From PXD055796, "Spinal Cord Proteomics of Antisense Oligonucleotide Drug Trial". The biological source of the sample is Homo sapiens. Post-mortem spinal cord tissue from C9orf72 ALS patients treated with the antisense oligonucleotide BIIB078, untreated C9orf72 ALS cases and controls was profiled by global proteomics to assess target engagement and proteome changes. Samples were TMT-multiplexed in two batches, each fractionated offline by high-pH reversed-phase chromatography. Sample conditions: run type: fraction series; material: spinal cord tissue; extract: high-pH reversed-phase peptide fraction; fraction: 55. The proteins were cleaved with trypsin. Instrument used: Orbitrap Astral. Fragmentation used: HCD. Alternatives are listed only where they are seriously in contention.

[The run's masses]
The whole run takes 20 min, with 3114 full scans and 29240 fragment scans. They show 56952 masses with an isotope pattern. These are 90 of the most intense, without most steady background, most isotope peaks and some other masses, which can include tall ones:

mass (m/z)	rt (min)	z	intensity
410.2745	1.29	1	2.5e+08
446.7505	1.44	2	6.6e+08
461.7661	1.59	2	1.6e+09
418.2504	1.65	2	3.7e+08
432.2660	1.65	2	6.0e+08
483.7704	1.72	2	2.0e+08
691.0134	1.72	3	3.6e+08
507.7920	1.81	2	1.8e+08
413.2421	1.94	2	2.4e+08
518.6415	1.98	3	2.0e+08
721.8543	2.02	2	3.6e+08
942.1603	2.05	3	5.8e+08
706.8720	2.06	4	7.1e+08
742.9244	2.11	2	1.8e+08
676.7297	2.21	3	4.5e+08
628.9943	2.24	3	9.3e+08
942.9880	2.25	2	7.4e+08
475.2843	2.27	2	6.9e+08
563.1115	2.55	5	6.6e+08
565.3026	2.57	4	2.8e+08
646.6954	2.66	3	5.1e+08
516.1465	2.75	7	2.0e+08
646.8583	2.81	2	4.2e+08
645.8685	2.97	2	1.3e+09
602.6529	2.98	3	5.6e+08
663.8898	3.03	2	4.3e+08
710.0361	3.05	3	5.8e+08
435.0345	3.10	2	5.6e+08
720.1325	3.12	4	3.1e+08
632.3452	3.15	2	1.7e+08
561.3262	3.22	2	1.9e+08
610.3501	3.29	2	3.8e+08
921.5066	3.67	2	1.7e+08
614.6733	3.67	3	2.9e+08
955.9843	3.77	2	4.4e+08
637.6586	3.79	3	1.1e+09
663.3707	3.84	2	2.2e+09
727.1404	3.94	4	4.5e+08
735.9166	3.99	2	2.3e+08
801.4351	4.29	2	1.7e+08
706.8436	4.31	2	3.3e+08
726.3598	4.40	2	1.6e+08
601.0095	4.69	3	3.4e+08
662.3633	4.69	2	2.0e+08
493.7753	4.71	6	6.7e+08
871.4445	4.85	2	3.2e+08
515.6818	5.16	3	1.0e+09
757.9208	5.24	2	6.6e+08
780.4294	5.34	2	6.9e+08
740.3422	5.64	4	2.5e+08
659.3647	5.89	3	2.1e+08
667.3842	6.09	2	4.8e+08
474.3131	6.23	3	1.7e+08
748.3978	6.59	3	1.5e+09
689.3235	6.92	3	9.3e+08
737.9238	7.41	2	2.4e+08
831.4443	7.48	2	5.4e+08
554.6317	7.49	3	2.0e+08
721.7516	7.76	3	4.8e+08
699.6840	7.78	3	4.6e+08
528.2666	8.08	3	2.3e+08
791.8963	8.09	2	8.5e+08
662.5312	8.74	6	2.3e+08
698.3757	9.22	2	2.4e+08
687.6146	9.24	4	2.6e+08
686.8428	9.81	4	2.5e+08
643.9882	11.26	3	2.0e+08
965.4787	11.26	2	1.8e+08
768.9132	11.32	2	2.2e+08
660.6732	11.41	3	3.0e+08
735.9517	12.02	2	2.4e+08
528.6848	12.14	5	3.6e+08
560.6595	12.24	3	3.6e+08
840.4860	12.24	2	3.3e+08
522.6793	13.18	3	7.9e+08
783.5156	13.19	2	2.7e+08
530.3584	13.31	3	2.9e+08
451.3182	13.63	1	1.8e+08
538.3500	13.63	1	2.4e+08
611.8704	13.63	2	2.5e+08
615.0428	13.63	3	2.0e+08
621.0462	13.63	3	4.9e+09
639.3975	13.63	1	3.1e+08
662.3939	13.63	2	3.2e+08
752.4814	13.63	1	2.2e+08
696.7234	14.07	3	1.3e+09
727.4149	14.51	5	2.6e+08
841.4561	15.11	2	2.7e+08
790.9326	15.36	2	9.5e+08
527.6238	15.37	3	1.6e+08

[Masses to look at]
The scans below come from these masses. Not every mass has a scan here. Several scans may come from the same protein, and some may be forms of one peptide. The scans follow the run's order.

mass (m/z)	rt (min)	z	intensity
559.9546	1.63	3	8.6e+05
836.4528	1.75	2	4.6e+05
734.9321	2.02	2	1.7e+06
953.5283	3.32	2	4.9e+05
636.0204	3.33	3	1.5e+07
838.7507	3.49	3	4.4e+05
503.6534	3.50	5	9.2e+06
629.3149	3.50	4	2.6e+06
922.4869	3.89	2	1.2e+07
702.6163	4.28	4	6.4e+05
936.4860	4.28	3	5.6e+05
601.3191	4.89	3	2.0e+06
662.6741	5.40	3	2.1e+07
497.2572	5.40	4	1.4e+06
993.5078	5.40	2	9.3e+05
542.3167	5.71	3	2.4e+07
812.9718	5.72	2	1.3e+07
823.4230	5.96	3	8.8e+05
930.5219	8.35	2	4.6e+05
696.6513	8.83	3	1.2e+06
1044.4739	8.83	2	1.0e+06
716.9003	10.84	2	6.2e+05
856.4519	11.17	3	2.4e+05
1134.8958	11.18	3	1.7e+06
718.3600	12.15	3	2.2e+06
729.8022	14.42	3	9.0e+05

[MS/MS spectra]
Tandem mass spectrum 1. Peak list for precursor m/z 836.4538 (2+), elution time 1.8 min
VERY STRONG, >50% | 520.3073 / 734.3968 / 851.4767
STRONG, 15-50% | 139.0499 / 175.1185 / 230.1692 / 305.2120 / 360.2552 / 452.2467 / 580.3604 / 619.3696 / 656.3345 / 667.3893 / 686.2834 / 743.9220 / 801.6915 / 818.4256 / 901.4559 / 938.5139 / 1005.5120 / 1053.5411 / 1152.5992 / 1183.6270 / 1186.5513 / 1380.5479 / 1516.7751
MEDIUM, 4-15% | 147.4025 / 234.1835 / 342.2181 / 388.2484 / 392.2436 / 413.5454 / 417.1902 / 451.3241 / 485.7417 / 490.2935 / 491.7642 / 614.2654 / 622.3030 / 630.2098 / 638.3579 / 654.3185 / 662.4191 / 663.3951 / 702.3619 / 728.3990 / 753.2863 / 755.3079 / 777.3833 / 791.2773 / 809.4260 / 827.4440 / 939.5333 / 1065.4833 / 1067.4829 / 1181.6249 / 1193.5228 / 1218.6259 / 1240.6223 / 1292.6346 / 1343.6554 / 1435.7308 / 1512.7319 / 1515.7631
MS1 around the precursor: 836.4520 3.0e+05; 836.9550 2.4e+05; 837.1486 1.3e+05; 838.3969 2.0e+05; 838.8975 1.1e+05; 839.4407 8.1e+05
Putative peptide: [TMTpro]-SQVDSPSSEK[TMTpro]
Estimated probability: 99%
Assigned peaks: 451.3241 [y1]; 580.3604 [y2]; 667.3893 [y3]; 851.4767 [y5]; 938.5139 [y6]; 1053.5411 [y7]; 1152.5992 [y8]; 392.2436 [b1]; 520.3073 [b2]; 619.3696 [b3]; 734.3968 [b4]; 1005.5120 [b7]; 901.4559 [b6-NH3]; 827.4440 [precursor-H2O++]; 305.2120 [whole tag]

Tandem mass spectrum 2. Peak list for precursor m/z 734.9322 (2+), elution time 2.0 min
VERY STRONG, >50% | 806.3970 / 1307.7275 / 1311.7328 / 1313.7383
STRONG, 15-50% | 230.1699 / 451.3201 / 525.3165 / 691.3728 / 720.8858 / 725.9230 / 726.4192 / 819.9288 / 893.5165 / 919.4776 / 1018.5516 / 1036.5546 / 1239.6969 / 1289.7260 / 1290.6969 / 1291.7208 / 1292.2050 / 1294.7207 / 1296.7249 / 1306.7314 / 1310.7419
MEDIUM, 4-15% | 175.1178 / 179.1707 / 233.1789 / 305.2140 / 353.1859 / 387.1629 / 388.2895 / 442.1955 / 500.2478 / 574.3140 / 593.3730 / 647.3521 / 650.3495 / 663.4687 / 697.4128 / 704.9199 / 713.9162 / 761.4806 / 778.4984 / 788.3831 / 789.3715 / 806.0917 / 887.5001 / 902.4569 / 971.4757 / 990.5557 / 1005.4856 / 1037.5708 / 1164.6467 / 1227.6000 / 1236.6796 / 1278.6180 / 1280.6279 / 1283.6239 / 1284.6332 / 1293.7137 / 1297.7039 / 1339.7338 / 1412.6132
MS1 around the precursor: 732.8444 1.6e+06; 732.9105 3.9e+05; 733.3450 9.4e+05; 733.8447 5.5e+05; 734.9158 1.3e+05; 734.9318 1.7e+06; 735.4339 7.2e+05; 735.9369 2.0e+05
Putative peptide: [TMTpro]-DRDDIVK[TMTpro]
Estimated probability: 99%
Assigned peaks: 451.3201 [y1]; 663.4687 [y3]; 778.4984 [y4]; 893.5165 [y5]; 525.3165 [y6++]; 691.3728 [b3]; 806.3970 [b4]; 919.4776 [b5]; 1018.5516 [b6]; 761.4806 [y4-NH3]; 788.3831 [b4-H2O]; 789.3715 [b4-NH3]; 902.4569 [b5-NH3]; 990.5557 [a6]; 725.9230 [precursor-H2O++]; 726.4192 [precursor-NH3++]; 387.1629 [int(RDD)]; 500.2478 [int(RDDI)]; 305.2140 [whole tag]

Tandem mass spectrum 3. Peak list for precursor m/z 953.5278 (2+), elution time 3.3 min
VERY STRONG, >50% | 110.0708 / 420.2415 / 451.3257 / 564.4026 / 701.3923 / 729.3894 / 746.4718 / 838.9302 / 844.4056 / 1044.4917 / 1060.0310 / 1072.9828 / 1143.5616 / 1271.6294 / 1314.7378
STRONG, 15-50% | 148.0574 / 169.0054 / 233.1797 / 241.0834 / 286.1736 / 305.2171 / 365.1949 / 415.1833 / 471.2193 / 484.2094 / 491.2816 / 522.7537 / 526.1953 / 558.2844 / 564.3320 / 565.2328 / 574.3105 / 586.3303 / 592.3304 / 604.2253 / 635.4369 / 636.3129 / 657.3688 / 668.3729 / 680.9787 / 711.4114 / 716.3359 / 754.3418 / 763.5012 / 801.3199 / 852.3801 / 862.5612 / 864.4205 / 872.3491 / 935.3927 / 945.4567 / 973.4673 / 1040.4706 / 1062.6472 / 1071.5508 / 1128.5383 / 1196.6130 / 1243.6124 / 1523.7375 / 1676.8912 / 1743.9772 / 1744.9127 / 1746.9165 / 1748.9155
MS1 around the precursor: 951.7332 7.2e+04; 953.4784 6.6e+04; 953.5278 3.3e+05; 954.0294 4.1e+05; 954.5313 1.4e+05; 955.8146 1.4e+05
Putative peptide: [TMTpro]-DATHDEAVQALK[TMTpro]
Estimated probability: 99%
Assigned peaks: 451.3257 [y1]; 564.4026 [y2]; 635.4369 [y3]; 763.5012 [y4]; 862.5612 [y5]; 1062.6472 [y7]; 1314.7378 [y9]; 420.2415 [b1]; 491.2816 [b2]; 592.3304 [b3]; 729.3894 [b4]; 844.4056 [b5]; 973.4673 [b6]; 1044.4917 [b7]; 522.7537 [b7++]; 1143.5616 [b8]; 1271.6294 [b9]; 636.3129 [b9++]; 746.4718 [y4-NH3]; 574.3105 [b3-H2O]; 564.3320 [a3]; 701.3923 [a4]; 945.4567 [a6]; 415.1833 [int(DEAV)]; 110.0708 [imm. H]; 305.2171 [whole tag]

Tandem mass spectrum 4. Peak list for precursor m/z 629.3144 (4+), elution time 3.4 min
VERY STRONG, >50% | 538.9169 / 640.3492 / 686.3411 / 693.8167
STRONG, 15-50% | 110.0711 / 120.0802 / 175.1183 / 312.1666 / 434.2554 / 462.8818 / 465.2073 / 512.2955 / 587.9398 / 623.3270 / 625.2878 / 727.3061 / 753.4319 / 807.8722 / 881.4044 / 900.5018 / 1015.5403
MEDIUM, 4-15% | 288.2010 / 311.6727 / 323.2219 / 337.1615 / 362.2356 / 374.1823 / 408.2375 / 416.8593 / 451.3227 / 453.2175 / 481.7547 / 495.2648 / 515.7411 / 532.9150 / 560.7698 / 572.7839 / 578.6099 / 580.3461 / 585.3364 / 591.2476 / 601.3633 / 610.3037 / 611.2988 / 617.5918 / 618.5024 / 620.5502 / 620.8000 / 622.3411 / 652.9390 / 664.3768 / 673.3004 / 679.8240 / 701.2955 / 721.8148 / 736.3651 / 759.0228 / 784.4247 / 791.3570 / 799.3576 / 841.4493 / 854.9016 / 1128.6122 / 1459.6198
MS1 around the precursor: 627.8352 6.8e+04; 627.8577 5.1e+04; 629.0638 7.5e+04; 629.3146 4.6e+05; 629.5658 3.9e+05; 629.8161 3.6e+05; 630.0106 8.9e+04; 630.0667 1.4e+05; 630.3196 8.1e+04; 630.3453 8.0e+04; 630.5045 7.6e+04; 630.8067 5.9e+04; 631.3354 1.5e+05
Putative peptide: [TMTpro]-EHDYRDEHLDFIQSHLR
Estimated probability: 99%
Assigned peaks: 175.1183 [y1]; 288.2010 [y2]; 512.2955 [y4]; 640.3492 [y5]; 753.4319 [y6]; 900.5018 [y7]; 1015.5403 [y8]; 1128.6122 [y9]; 610.3037 [y14+++]; 434.2554 [b1]; 686.3411 [b3]; 560.7698 [b6++]; 374.1823 [b6+++]; 625.2878 [b7++]; 693.8167 [b8++]; 462.8818 [b8+++]; 807.8722 [b10++]; 538.9169 [b10+++]; 881.4044 [b11++]; 587.9398 [b11+++]; 408.2375 [y3-NH3]; 495.2648 [y4-NH3]; 622.3411 [y5-H2O]; 623.3270 [y5-NH3]; 311.6727 [y5-H2O++]; 312.1666 [y5-NH3++]; 799.3576 [b10-NH3++]; 110.0711 [imm. H]; 120.0802 [imm. F]

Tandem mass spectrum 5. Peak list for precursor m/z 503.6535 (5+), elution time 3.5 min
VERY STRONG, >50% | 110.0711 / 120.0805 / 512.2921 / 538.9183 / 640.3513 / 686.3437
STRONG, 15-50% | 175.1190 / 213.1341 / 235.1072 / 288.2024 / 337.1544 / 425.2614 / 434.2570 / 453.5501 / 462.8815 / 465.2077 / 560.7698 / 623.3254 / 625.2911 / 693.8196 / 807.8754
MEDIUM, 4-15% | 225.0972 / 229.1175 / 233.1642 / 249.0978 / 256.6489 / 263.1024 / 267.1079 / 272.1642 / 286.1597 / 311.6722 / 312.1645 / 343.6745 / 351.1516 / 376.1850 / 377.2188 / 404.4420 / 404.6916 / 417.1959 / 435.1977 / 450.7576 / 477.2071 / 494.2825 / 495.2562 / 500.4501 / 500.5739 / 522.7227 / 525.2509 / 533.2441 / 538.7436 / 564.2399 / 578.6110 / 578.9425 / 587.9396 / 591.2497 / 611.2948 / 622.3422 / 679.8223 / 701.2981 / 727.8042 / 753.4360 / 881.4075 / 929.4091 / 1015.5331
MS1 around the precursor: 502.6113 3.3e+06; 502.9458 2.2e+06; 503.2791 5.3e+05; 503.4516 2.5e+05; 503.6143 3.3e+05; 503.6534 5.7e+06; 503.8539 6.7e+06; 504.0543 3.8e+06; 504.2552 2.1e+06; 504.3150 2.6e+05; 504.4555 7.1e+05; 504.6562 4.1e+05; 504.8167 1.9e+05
Same neutral mass as scan 4, at another charge and at about the same time. The peaks in common include that scan's b11++, b11+++, y1, y2, y4, y5, y6 and y8.
Putative peptide: [TMTpro]-EHDYRDEHLDFIQSHLR
Estimated probability: 99%
Assigned peaks: 175.1190 [y1]; 288.2024 [y2]; 425.2614 [y3]; 213.1341 [y3++]; 512.2921 [y4]; 256.6489 [y4++]; 640.3513 [y5]; 753.4360 [y6]; 377.2188 [y6++]; 450.7576 [y7++]; 1015.5331 [y8]; 434.2570 [b1]; 286.1597 [b2++]; 686.3437 [b3]; 343.6745 [b3++]; 560.7698 [b6++]; 625.2911 [b7++]; 417.1959 [b7+++]; 693.8196 [b8++]; 462.8815 [b8+++]; 500.5739 [b9+++]; 807.8754 [b10++]; 538.9183 [b10+++]; 881.4075 [b11++]; 587.9396 [b11+++]; 494.2825 [y4-H2O]; 622.3422 [y5-H2O]; 623.3254 [y5-NH3]; 311.6722 [y5-H2O++]; 312.1645 [y5-NH3++]; 225.0972 [int(SH)]; 229.1175 [int(LD)]; 235.1072 [int(DF-CO)]; 249.0978 [int(EH-H2O)]; 263.1024 [int(DF)]; 267.1079 [int(EH)]; 376.1850 [int(LDF)]; 435.1977 [int(DYR)]; 564.2399 [int(YRDE)]; 110.0711 [imm. H]; 120.0805 [imm. F]

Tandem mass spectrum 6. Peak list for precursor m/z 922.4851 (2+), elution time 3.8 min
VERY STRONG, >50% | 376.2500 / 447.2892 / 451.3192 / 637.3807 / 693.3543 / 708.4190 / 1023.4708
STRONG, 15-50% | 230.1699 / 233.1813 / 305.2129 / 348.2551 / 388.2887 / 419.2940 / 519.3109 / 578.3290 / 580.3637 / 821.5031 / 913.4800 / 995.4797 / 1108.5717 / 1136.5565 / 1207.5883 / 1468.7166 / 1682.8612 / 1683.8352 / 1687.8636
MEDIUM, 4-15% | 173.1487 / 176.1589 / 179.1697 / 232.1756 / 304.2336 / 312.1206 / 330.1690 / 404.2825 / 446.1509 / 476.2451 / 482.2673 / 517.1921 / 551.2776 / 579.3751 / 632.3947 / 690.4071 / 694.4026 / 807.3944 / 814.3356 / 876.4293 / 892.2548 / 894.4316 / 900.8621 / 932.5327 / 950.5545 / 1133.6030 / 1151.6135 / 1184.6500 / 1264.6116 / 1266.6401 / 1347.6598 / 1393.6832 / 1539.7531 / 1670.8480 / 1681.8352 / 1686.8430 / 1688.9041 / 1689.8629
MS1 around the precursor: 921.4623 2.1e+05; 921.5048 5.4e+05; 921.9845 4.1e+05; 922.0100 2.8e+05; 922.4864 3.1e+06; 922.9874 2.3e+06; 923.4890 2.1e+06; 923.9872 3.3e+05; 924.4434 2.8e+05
Putative peptide: [TMTpro]-AAMDNSEIAGEK[TMTpro]
Estimated probability: 99%
Assigned peaks: 451.3192 [y1]; 580.3637 [y2]; 637.3807 [y3]; 708.4190 [y4]; 821.5031 [y5]; 950.5545 [y6]; 1151.6135 [y8]; 1266.6401 [y9]; 1468.7166 [y11]; 376.2500 [b1]; 447.2892 [b2]; 578.3290 [b3]; 693.3543 [b4]; 807.3944 [b5]; 894.4316 [b6]; 1023.4708 [b7]; 1136.5565 [b8]; 1207.5883 [b9]; 1264.6116 [b10]; 690.4071 [y4-H2O]; 932.5327 [y6-H2O]; 1133.6030 [y8-H2O]; 876.4293 [b6-H2O]; 348.2551 [a1]; 419.2940 [a2]; 995.4797 [a7]; 913.4800 [precursor-H2O++]; 446.1509 [int(DNSE)]; 305.2129 [whole tag]

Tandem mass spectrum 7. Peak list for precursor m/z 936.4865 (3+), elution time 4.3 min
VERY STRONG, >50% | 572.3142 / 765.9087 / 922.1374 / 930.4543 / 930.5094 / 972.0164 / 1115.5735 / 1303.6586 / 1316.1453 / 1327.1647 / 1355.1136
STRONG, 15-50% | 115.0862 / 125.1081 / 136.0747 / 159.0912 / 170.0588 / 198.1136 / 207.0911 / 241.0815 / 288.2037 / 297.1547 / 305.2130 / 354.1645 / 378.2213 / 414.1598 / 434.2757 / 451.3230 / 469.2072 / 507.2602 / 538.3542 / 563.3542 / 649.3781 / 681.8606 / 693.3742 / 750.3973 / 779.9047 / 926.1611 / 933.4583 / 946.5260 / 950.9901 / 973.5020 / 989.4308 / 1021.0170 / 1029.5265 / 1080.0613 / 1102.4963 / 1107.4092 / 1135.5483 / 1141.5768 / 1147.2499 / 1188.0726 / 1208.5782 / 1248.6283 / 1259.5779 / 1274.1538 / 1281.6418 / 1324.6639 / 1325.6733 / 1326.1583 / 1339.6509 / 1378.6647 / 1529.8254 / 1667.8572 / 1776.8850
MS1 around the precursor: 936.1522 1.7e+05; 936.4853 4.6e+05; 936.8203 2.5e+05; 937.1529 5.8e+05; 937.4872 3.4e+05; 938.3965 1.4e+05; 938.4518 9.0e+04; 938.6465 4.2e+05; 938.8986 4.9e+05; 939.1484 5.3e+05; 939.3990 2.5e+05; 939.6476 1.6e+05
Putative peptide: [TMTpro]-SGEATDGARPQALPEPMQESK[TMTpro]
Estimated probability: 90%
Assigned peaks: 451.3230 [y1]; 538.3542 [y2]; 681.8606 [y9++]; 972.0164 [y15++]; 1029.5265 [y16++]; 1080.0613 [y17++]; 1115.5735 [y18++]; 750.3973 [b5]; 779.9047 [b13++]; 1135.5483 [b19++]; 649.3781 [y3-H2O]; 1021.0170 [y16-NH3++]; 305.2130 [whole tag]

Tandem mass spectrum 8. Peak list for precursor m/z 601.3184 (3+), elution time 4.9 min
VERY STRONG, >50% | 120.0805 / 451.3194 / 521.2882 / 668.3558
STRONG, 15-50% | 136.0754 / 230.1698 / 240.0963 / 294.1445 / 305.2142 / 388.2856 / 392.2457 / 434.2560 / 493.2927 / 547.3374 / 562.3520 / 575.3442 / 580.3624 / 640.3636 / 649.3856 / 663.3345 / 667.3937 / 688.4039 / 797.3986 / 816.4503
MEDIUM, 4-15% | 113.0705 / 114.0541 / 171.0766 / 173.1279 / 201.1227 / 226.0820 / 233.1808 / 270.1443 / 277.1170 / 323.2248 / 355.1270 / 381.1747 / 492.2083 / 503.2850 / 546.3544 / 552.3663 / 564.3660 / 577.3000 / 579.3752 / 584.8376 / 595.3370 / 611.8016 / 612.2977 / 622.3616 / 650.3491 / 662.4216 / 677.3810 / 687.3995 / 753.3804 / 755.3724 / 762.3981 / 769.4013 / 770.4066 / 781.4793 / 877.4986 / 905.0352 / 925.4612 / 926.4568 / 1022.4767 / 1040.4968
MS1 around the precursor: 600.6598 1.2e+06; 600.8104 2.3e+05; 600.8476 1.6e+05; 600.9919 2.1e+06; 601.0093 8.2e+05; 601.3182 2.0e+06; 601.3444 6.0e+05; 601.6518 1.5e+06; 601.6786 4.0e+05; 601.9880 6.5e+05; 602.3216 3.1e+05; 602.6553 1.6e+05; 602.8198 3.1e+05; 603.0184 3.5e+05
Putative peptide: [TMTpro]-SEFEQN[Ammonia-loss]LSEK[TMTpro]
Estimated probability: 75%
Assigned peaks: 451.3194 [y1]; 580.3624 [y2]; 667.3937 [y3]; 877.4986 [y5]; 503.2850 [y6++]; 392.2457 [b1]; 521.2882 [b2]; 668.3558 [b3]; 797.3986 [b4]; 925.4612 [b5]; 1022.4767 [b6]; 562.3520 [y2-H2O]; 649.3856 [y3-H2O]; 650.3491 [b3-H2O]; 493.2927 [a2]; 640.3636 [a3]; 769.4013 [a4]; 173.1279 [int(LS-CO)]; 201.1227 [int(LS)]; 226.0820 [int(QN[Ammonia-loss])]; 277.1170 [int(EF)]; 355.1270 [int(EQN[Ammonia-loss])]; 120.0805 [imm. F]; 305.2142 [whole tag]; 926.4568 [b5 M+1]

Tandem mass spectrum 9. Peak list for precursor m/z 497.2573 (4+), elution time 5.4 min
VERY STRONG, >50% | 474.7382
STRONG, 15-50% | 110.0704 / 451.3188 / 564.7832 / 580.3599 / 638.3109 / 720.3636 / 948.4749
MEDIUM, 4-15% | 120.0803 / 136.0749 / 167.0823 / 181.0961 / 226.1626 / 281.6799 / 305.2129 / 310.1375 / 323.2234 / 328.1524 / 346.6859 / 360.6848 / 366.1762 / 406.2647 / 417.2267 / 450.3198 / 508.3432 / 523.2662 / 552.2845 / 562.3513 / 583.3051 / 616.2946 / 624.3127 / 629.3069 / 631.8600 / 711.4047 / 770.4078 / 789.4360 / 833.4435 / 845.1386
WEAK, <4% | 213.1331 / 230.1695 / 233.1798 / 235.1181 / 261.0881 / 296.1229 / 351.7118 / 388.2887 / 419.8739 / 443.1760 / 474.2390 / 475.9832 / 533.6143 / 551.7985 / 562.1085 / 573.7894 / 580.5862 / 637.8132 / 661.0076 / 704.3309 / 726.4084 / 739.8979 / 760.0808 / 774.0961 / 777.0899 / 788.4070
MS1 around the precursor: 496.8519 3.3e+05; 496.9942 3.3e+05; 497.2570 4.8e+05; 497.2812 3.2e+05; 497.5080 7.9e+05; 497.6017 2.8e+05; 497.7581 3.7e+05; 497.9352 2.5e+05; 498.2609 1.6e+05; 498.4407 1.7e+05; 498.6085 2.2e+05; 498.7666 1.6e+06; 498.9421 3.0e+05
Putative peptide: [TMTpro]-YDHLDPTEMEK[TMTpro]
Estimated probability: 99%
Assigned peaks: 451.3188 [y1]; 226.1626 [y1++]; 580.3599 [y2]; 711.4047 [y3]; 583.3051 [b2]; 720.3636 [b3]; 360.6848 [b3++]; 833.4435 [b4]; 417.2267 [b4++]; 948.4749 [b5]; 474.7382 [b5++]; 523.2662 [b6++]; 573.7894 [b7++]; 638.3109 [b8++]; 562.3513 [y2-H2O]; 281.6799 [y2-H2O++]; 564.7832 [b7-H2O++]; 629.3069 [b8-H2O++]; 261.0881 [int(EM)]; 310.1375 [int(PTE-H2O)]; 328.1524 [int(PTE)]; 366.1762 [int(DHL)]; 443.1760 [int(DPTE)]; 110.0704 [imm. H]; 136.0749 [imm. Y]; 305.2129 [whole tag]

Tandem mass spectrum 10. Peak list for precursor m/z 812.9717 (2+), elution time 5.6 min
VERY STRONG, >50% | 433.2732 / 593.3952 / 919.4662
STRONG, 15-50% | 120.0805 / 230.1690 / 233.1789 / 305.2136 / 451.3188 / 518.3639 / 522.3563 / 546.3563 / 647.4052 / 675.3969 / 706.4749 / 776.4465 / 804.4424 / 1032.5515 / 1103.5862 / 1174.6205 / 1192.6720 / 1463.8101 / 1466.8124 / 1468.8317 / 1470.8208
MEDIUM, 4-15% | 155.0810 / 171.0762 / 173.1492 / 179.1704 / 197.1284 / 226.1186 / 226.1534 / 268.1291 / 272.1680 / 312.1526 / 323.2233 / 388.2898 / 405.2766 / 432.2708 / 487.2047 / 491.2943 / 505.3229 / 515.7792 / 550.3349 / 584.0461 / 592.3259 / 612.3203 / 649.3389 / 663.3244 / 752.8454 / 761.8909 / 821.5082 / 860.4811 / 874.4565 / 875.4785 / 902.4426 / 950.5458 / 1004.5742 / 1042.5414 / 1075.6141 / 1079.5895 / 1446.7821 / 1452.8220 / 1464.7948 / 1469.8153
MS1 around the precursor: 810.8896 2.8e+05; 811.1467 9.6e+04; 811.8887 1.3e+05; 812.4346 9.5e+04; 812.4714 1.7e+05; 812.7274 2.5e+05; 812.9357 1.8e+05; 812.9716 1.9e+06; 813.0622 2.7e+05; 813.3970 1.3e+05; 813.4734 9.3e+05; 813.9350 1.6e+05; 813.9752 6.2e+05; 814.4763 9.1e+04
Putative peptide: [TMTpro]-QLEEDIAAK[TMTpro]
Estimated probability: 99%
Assigned peaks: 451.3188 [y1]; 522.3563 [y2]; 593.3952 [y3]; 706.4749 [y4]; 821.5082 [y5]; 950.5458 [y6]; 1079.5895 [y7]; 1192.6720 [y8]; 433.2732 [b1]; 546.3563 [b2]; 675.3969 [b3]; 804.4424 [b4]; 919.4662 [b5]; 1032.5515 [b6]; 1103.5862 [b7]; 1174.6205 [b8]; 902.4426 [b5-NH3]; 405.2766 [a1]; 518.3639 [a2]; 647.4052 [a3]; 776.4465 [a4]; 487.2047 [int(LEED)]; 305.2136 [whole tag]

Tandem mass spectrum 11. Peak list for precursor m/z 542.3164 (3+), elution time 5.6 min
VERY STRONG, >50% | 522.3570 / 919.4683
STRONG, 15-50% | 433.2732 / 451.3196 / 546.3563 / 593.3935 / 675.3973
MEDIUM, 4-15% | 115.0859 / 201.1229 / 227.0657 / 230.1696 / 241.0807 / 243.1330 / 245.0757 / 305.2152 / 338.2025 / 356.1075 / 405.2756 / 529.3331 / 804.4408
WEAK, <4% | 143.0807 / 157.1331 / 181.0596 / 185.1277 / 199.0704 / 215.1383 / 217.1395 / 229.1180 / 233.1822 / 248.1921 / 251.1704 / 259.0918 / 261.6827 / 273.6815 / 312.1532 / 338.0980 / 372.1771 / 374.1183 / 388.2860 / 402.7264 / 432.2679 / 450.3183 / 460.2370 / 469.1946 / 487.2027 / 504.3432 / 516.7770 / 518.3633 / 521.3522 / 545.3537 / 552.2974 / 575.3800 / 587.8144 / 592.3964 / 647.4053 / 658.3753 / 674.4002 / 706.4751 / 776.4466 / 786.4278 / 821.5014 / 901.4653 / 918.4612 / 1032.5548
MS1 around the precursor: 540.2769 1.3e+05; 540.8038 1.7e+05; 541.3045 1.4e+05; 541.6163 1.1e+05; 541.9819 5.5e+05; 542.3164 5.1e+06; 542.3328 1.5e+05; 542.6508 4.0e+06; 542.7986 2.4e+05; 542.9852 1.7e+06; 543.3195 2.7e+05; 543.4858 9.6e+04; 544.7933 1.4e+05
The same neutral mass as scan 10, at another charge and at about the same time. The peaks in common include that scan's b4, b5, b6, y1, y2, y3, y4 and y5.
Putative peptide: [TMTpro]-QLEEDIAAK[TMTpro]
Estimated probability: 99%
Assigned peaks: 451.3196 [y1]; 522.3570 [y2]; 261.6827 [y2++]; 593.3935 [y3]; 706.4751 [y4]; 821.5014 [y5]; 433.2732 [b1]; 546.3563 [b2]; 675.3973 [b3]; 804.4408 [b4]; 919.4683 [b5]; 1032.5548 [b6]; 504.3432 [y2-H2O]; 575.3800 [y3-H2O]; 529.3331 [b2-NH3]; 658.3753 [b3-NH3]; 786.4278 [b4-H2O]; 901.4653 [b5-H2O]; 405.2756 [a1]; 518.3633 [a2]; 647.4053 [a3]; 776.4466 [a4]; 115.0859 [int(AA-CO)]; 143.0807 [int(AA)]; 157.1331 [int(IA-CO)]; 185.1277 [int(IA)]; 201.1229 [int(DI-CO)]; 215.1383 [int(LE-CO)]; 227.0657 [int(ED-H2O)]; 229.1180 [int(DI)]; 241.0807 [int(EE-H2O)]; 243.1330 [int(LE)]; 245.0757 [int(ED)]; 259.0918 [int(EE)]; 356.1075 [int(EED-H2O)]; 372.1771 [int(LEE)]; 374.1183 [int(EED)]; 487.2027 [int(LEED)]; 305.2152 [whole tag]

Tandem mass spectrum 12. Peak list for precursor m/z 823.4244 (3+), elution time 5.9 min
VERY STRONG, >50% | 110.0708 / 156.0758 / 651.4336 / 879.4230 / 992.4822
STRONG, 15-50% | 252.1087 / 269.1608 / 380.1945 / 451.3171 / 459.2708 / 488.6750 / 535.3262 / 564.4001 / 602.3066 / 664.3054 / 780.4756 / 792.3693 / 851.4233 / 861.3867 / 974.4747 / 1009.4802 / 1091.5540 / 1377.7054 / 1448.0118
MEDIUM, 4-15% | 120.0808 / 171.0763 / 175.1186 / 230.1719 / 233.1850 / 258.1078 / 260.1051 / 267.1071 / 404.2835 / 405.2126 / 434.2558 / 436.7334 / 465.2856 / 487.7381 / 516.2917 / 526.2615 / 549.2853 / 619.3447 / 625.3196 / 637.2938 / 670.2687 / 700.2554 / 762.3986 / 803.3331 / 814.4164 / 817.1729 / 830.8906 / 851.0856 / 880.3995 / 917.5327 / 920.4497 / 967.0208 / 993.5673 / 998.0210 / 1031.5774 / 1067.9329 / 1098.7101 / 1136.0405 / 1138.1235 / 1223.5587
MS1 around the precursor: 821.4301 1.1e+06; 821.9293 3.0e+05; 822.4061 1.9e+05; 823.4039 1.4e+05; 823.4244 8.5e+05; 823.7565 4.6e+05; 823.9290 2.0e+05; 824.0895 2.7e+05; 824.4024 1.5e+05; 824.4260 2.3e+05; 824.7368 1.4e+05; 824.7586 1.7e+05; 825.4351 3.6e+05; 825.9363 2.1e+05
Putative peptide: [TMTpro]-EDDGASIVC[Carbamidomethyl]SVNHESLK[TMTpro]
Estimated probability: 99%
Assigned peaks: 451.3171 [y1]; 564.4001 [y2]; 651.4336 [y3]; 780.4756 [y4]; 917.5327 [y5]; 459.2708 [y5++]; 1031.5774 [y6]; 516.2917 [y6++]; 1377.7054 [y9]; 434.2558 [b1]; 549.2853 [b2]; 664.3054 [b3]; 792.3693 [b5]; 992.4822 [b7]; 1091.5540 [b8]; 1009.4802 [b16++]; 861.3867 [b6-H2O]; 974.4747 [b7-H2O]; 252.1087 [int(NH)]; 260.1051 [int(VC[Carbamidomethyl])]; 267.1071 [int(HE)]; 110.0708 [imm. H]

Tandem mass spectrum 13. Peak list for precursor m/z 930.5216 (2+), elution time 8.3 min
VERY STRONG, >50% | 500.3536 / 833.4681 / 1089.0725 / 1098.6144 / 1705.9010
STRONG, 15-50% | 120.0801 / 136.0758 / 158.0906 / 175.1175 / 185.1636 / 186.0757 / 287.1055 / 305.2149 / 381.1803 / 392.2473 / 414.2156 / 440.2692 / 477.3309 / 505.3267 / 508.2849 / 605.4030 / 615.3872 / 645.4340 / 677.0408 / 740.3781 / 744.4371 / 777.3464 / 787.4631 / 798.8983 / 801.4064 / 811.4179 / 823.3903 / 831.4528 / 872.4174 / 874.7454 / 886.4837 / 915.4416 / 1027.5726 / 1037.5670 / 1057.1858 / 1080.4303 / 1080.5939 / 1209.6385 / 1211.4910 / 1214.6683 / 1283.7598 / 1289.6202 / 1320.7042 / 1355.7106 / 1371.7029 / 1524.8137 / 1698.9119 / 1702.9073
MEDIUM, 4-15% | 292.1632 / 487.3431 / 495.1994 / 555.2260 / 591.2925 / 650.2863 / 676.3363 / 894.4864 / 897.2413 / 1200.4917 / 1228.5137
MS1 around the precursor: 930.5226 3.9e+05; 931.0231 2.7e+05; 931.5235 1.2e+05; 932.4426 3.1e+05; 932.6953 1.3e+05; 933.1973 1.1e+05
Putative peptide: [TMTpro]-SIQEAPVSEDLVIR
Estimated probability: 99%
Assigned peaks: 175.1175 [y1]; 500.3536 [y4]; 615.3872 [y5]; 831.4528 [y7]; 1027.5726 [y9]; 1098.6144 [y10]; 1355.7106 [y12]; 392.2473 [b1]; 505.3267 [b2]; 833.4681 [b5]; 158.0906 [y1-NH3]; 1080.5939 [y10-H2O]; 1209.6385 [y11-H2O]; 477.3309 [a2]; 605.4030 [a3]; 305.2149 [whole tag]

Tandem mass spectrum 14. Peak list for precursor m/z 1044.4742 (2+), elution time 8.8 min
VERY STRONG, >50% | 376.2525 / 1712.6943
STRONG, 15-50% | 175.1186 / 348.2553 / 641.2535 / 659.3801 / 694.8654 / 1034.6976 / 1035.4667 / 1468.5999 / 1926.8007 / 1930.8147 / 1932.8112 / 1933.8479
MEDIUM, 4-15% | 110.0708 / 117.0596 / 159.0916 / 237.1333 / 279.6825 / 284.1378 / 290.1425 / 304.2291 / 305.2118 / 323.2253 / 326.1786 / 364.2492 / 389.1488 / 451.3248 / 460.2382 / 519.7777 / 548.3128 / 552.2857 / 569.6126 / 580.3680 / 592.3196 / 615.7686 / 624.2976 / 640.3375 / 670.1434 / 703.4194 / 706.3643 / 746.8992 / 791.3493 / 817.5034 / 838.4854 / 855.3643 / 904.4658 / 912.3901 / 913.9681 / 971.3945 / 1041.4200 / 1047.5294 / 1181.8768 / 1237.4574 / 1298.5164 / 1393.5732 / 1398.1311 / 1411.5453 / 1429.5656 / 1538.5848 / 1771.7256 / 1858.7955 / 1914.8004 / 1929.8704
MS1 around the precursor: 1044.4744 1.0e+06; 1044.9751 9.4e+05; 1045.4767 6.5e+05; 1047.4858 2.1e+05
Putative peptide: [TMTpro]-APWMEQEGSEYWDR
Estimated probability: 99%
Assigned peaks: 175.1186 [y1]; 290.1425 [y2]; 855.3643 [y6]; 912.3901 [y7]; 1041.4200 [y8]; 1298.5164 [y10]; 1429.5656 [y11]; 1712.6943 [y13]; 376.2525 [b1]; 659.3801 [b3]; 1047.5294 [b6]; 641.2535 [y10-NH3++]; 1411.5453 [y11-H2O]; 348.2553 [a1]; 1035.4667 [precursor-H2O++]; 284.1378 [int(PW)]; 389.1488 [int(MEQ)]; 159.0916 [imm. W]; 305.2118 [whole tag]

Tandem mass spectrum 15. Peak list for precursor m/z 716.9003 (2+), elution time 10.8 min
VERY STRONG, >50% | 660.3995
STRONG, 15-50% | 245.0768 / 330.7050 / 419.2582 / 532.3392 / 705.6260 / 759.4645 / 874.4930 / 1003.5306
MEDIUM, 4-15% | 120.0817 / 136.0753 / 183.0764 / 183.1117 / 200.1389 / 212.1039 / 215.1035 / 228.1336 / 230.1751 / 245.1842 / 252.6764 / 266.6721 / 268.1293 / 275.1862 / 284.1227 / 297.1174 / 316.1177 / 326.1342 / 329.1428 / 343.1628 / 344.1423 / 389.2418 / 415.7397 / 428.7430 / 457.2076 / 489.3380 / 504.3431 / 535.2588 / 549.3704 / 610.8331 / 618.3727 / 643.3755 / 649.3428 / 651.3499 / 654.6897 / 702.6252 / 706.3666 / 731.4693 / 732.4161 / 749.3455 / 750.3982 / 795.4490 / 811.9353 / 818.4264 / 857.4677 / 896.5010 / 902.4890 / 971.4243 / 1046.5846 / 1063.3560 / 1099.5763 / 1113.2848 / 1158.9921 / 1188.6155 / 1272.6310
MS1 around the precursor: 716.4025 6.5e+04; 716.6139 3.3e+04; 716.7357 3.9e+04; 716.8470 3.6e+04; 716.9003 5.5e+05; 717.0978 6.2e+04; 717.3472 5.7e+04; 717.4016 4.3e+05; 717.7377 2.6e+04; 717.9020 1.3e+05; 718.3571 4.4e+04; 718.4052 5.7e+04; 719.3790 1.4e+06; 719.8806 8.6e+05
Putative peptide: [TMTpro]-NIQVDEANLL
Estimated probability: 99%
Assigned peaks: 245.1842 [y2]; 419.2582 [b1]; 532.3392 [b2]; 660.3995 [b3]; 759.4645 [b4]; 874.4930 [b5]; 1003.5306 [b6]; 1188.6155 [b8]; 643.3755 [b3-NH3]; 857.4677 [b5-NH3]; 504.3431 [a2]; 731.4693 [a4]; 326.1342 [int(VDE-H2O)]; 343.1628 [int(QVD)]; 344.1423 [int(VDE)]

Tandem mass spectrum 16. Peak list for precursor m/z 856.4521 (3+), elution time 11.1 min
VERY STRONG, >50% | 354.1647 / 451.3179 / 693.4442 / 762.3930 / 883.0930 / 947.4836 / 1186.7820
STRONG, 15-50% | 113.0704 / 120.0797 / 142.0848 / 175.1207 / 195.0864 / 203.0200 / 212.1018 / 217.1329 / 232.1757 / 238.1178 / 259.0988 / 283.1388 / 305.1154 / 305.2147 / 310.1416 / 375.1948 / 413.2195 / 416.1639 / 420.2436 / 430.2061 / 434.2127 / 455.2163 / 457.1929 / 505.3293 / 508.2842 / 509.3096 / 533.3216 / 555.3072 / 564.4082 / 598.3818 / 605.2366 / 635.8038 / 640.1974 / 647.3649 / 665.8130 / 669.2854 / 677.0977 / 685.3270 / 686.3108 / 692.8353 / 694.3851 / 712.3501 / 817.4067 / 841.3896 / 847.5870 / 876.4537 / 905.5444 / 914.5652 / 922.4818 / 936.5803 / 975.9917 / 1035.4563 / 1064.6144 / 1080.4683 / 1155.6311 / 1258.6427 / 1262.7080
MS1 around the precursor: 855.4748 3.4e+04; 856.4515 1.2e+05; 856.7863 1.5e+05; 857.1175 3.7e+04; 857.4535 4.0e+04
Putative peptide: [TMTpro]-DINDNAPNFPTEELEIK[TMTpro]
Estimated probability: 99%
Assigned peaks: 451.3179 [y1]; 564.4082 [y2]; 693.4442 [y3]; 1064.6144 [y6]; 1262.7080 [y8]; 420.2436 [b1]; 533.3216 [b2]; 647.3649 [b3]; 762.3930 [b4]; 876.4537 [b5]; 947.4836 [b6]; 505.3293 [a2]; 283.1388 [int(NAP)]; 430.2061 [int(APNF)]; 457.1929 [int(PTEE)]; 686.3108 [int(PNFPTE)]; 120.0797 [imm. F]; 305.2147 [whole tag]

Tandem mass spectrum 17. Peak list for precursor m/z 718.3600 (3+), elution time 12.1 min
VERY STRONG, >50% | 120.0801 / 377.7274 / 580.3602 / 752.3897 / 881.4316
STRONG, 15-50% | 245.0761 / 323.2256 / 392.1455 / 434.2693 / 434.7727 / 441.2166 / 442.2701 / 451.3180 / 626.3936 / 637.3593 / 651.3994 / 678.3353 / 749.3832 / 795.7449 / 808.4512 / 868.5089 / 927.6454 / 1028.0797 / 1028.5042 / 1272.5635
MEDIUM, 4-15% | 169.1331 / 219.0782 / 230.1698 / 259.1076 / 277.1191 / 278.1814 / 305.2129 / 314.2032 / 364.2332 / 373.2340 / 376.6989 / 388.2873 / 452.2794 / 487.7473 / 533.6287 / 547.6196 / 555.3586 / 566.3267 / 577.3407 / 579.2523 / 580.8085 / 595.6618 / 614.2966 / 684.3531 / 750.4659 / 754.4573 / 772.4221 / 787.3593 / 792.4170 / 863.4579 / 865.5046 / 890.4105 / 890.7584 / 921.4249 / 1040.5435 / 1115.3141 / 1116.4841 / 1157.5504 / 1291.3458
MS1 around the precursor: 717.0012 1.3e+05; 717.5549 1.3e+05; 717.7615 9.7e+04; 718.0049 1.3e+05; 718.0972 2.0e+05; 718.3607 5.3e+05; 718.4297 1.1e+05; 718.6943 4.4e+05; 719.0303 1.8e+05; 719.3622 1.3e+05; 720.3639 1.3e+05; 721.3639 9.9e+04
Putative peptide: [TMTpro]-FNADEFEDMVAEK[TMTpro]
Estimated probability: 99%
Assigned peaks: 451.3180 [y1]; 580.3602 [y2]; 651.3994 [y3]; 750.4659 [y4]; 452.2794 [b1]; 566.3267 [b2]; 637.3593 [b3]; 752.3897 [b4]; 881.4316 [b5]; 1028.5042 [b6]; 1157.5504 [b7]; 1272.5635 [b8]; 392.1455 [int(DEF)]; 120.0801 [imm. F]; 305.2129 [whole tag]

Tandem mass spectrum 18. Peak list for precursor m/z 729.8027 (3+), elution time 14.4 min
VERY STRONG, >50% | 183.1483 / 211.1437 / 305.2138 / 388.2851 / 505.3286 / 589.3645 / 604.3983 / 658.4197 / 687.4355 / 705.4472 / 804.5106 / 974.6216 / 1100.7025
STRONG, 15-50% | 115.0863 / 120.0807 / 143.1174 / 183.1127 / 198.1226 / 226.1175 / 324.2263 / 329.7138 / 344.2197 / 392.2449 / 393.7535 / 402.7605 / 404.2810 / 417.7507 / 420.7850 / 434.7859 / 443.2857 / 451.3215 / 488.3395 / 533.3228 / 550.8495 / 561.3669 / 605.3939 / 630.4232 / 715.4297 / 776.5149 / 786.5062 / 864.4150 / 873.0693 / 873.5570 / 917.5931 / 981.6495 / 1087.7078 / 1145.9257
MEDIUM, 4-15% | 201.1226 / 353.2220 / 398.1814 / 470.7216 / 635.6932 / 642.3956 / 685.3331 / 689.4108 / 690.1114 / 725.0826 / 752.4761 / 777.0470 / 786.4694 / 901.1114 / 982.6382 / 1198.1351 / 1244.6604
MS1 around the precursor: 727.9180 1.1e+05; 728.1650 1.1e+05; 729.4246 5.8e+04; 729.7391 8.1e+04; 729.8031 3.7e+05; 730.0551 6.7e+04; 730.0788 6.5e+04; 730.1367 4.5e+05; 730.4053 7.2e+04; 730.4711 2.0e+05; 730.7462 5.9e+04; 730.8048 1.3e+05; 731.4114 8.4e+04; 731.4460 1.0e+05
Putative peptide: [TMTpro]-SLVTVLGIPQK[TMTpro]PIIT
Estimated probability: 99%
Assigned peaks: 443.2857 [y4]; 1100.7025 [y7]; 550.8495 [y7++]; 392.2449 [b1]; 505.3286 [b2]; 604.3983 [b3]; 705.4472 [b4]; 804.5106 [b5]; 917.5931 [b6]; 974.6216 [b7]; 1087.7078 [b8]; 873.0693 [b11++]; 687.4355 [b4-H2O]; 786.5062 [b5-H2O]; 776.5149 [a5]; 324.2263 [int(PII)]; 658.4197 [int(PQK[TMTpro])]; 305.2138 [whole tag]

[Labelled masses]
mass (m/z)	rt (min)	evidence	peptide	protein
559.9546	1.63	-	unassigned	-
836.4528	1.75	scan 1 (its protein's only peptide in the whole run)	[TMTpro]-SQVDSPSSEK[TMTpro]	LIMCH1 (rests on one peptide)
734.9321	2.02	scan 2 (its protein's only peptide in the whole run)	[TMTpro]-DRDDIVK[TMTpro]	ATP2B1 (rests on one peptide)
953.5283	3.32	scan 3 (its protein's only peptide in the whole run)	[TMTpro]-DATHDEAVQALK[TMTpro]	SNTB1 (rests on one peptide)
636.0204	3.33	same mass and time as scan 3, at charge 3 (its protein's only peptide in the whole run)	[TMTpro]-DATHDEAVQALK[TMTpro]	SNTB1 (rests on one peptide)
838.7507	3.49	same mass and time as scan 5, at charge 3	[TMTpro]-EHDYRDEHLDFIQSHLR	DYNC1LI2
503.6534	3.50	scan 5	[TMTpro]-EHDYRDEHLDFIQSHLR	DYNC1LI2
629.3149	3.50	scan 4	[TMTpro]-EHDYRDEHLDFIQSHLR	DYNC1LI2
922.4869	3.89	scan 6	[TMTpro]-AAMDNSEIAGEK[TMTpro]	IMMT
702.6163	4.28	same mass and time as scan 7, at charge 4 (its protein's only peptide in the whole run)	[TMTpro]-SGEATDGARPQALPEPMQESK[TMTpro]	CHGA (rests on one peptide)
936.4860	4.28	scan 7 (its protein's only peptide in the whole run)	[TMTpro]-SGEATDGARPQALPEPMQESK[TMTpro]	CHGA (rests on one peptide)
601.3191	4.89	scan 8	[TMTpro]-SEFEQN[Ammonia-loss]LSEK[TMTpro] (uncertain)	IMMT, if the peptide is right
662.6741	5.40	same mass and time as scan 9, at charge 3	[TMTpro]-YDHLDPTEMEK[TMTpro]	HSPA4L
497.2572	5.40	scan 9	[TMTpro]-YDHLDPTEMEK[TMTpro]	HSPA4L
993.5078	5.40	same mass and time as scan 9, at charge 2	[TMTpro]-YDHLDPTEMEK[TMTpro]	HSPA4L
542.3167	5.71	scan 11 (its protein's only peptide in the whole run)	[TMTpro]-QLEEDIAAK[TMTpro]	TPM1 (rests on one peptide)
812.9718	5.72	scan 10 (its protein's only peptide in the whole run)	[TMTpro]-QLEEDIAAK[TMTpro]	TPM1 (rests on one peptide)
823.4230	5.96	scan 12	[TMTpro]-EDDGASIVC[Carbamidomethyl]SVNHESLK[TMTpro]	CADM3
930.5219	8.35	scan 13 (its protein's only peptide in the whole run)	[TMTpro]-SIQEAPVSEDLVIR	TOR1AIP1 (rests on one peptide)
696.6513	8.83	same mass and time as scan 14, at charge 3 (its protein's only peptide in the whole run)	[TMTpro]-APWMEQEGSEYWDR	HLA-E (rests on one peptide)
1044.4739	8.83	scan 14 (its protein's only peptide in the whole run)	[TMTpro]-APWMEQEGSEYWDR	HLA-E (rests on one peptide)
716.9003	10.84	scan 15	[TMTpro]-NIQVDEANLL	UBE2L3 (or a close relative)
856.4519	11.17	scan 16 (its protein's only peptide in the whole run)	[TMTpro]-DINDNAPNFPTEELEIK[TMTpro]	PCDHGA3 (rests on one peptide)
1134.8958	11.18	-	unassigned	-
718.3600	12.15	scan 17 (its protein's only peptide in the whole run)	[TMTpro]-FNADEFEDMVAEK[TMTpro]	RPL10 (rests on one peptide)
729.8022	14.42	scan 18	[TMTpro]-SLVTVLGIPQK[TMTpro]PIIT	CADM3

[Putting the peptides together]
- Scans 12 and 18: 2 peptides of Cell adhesion molecule 3 (CADM3, Q8N126). These scans cover residues 122-136 and 201-217 of its 398 residues.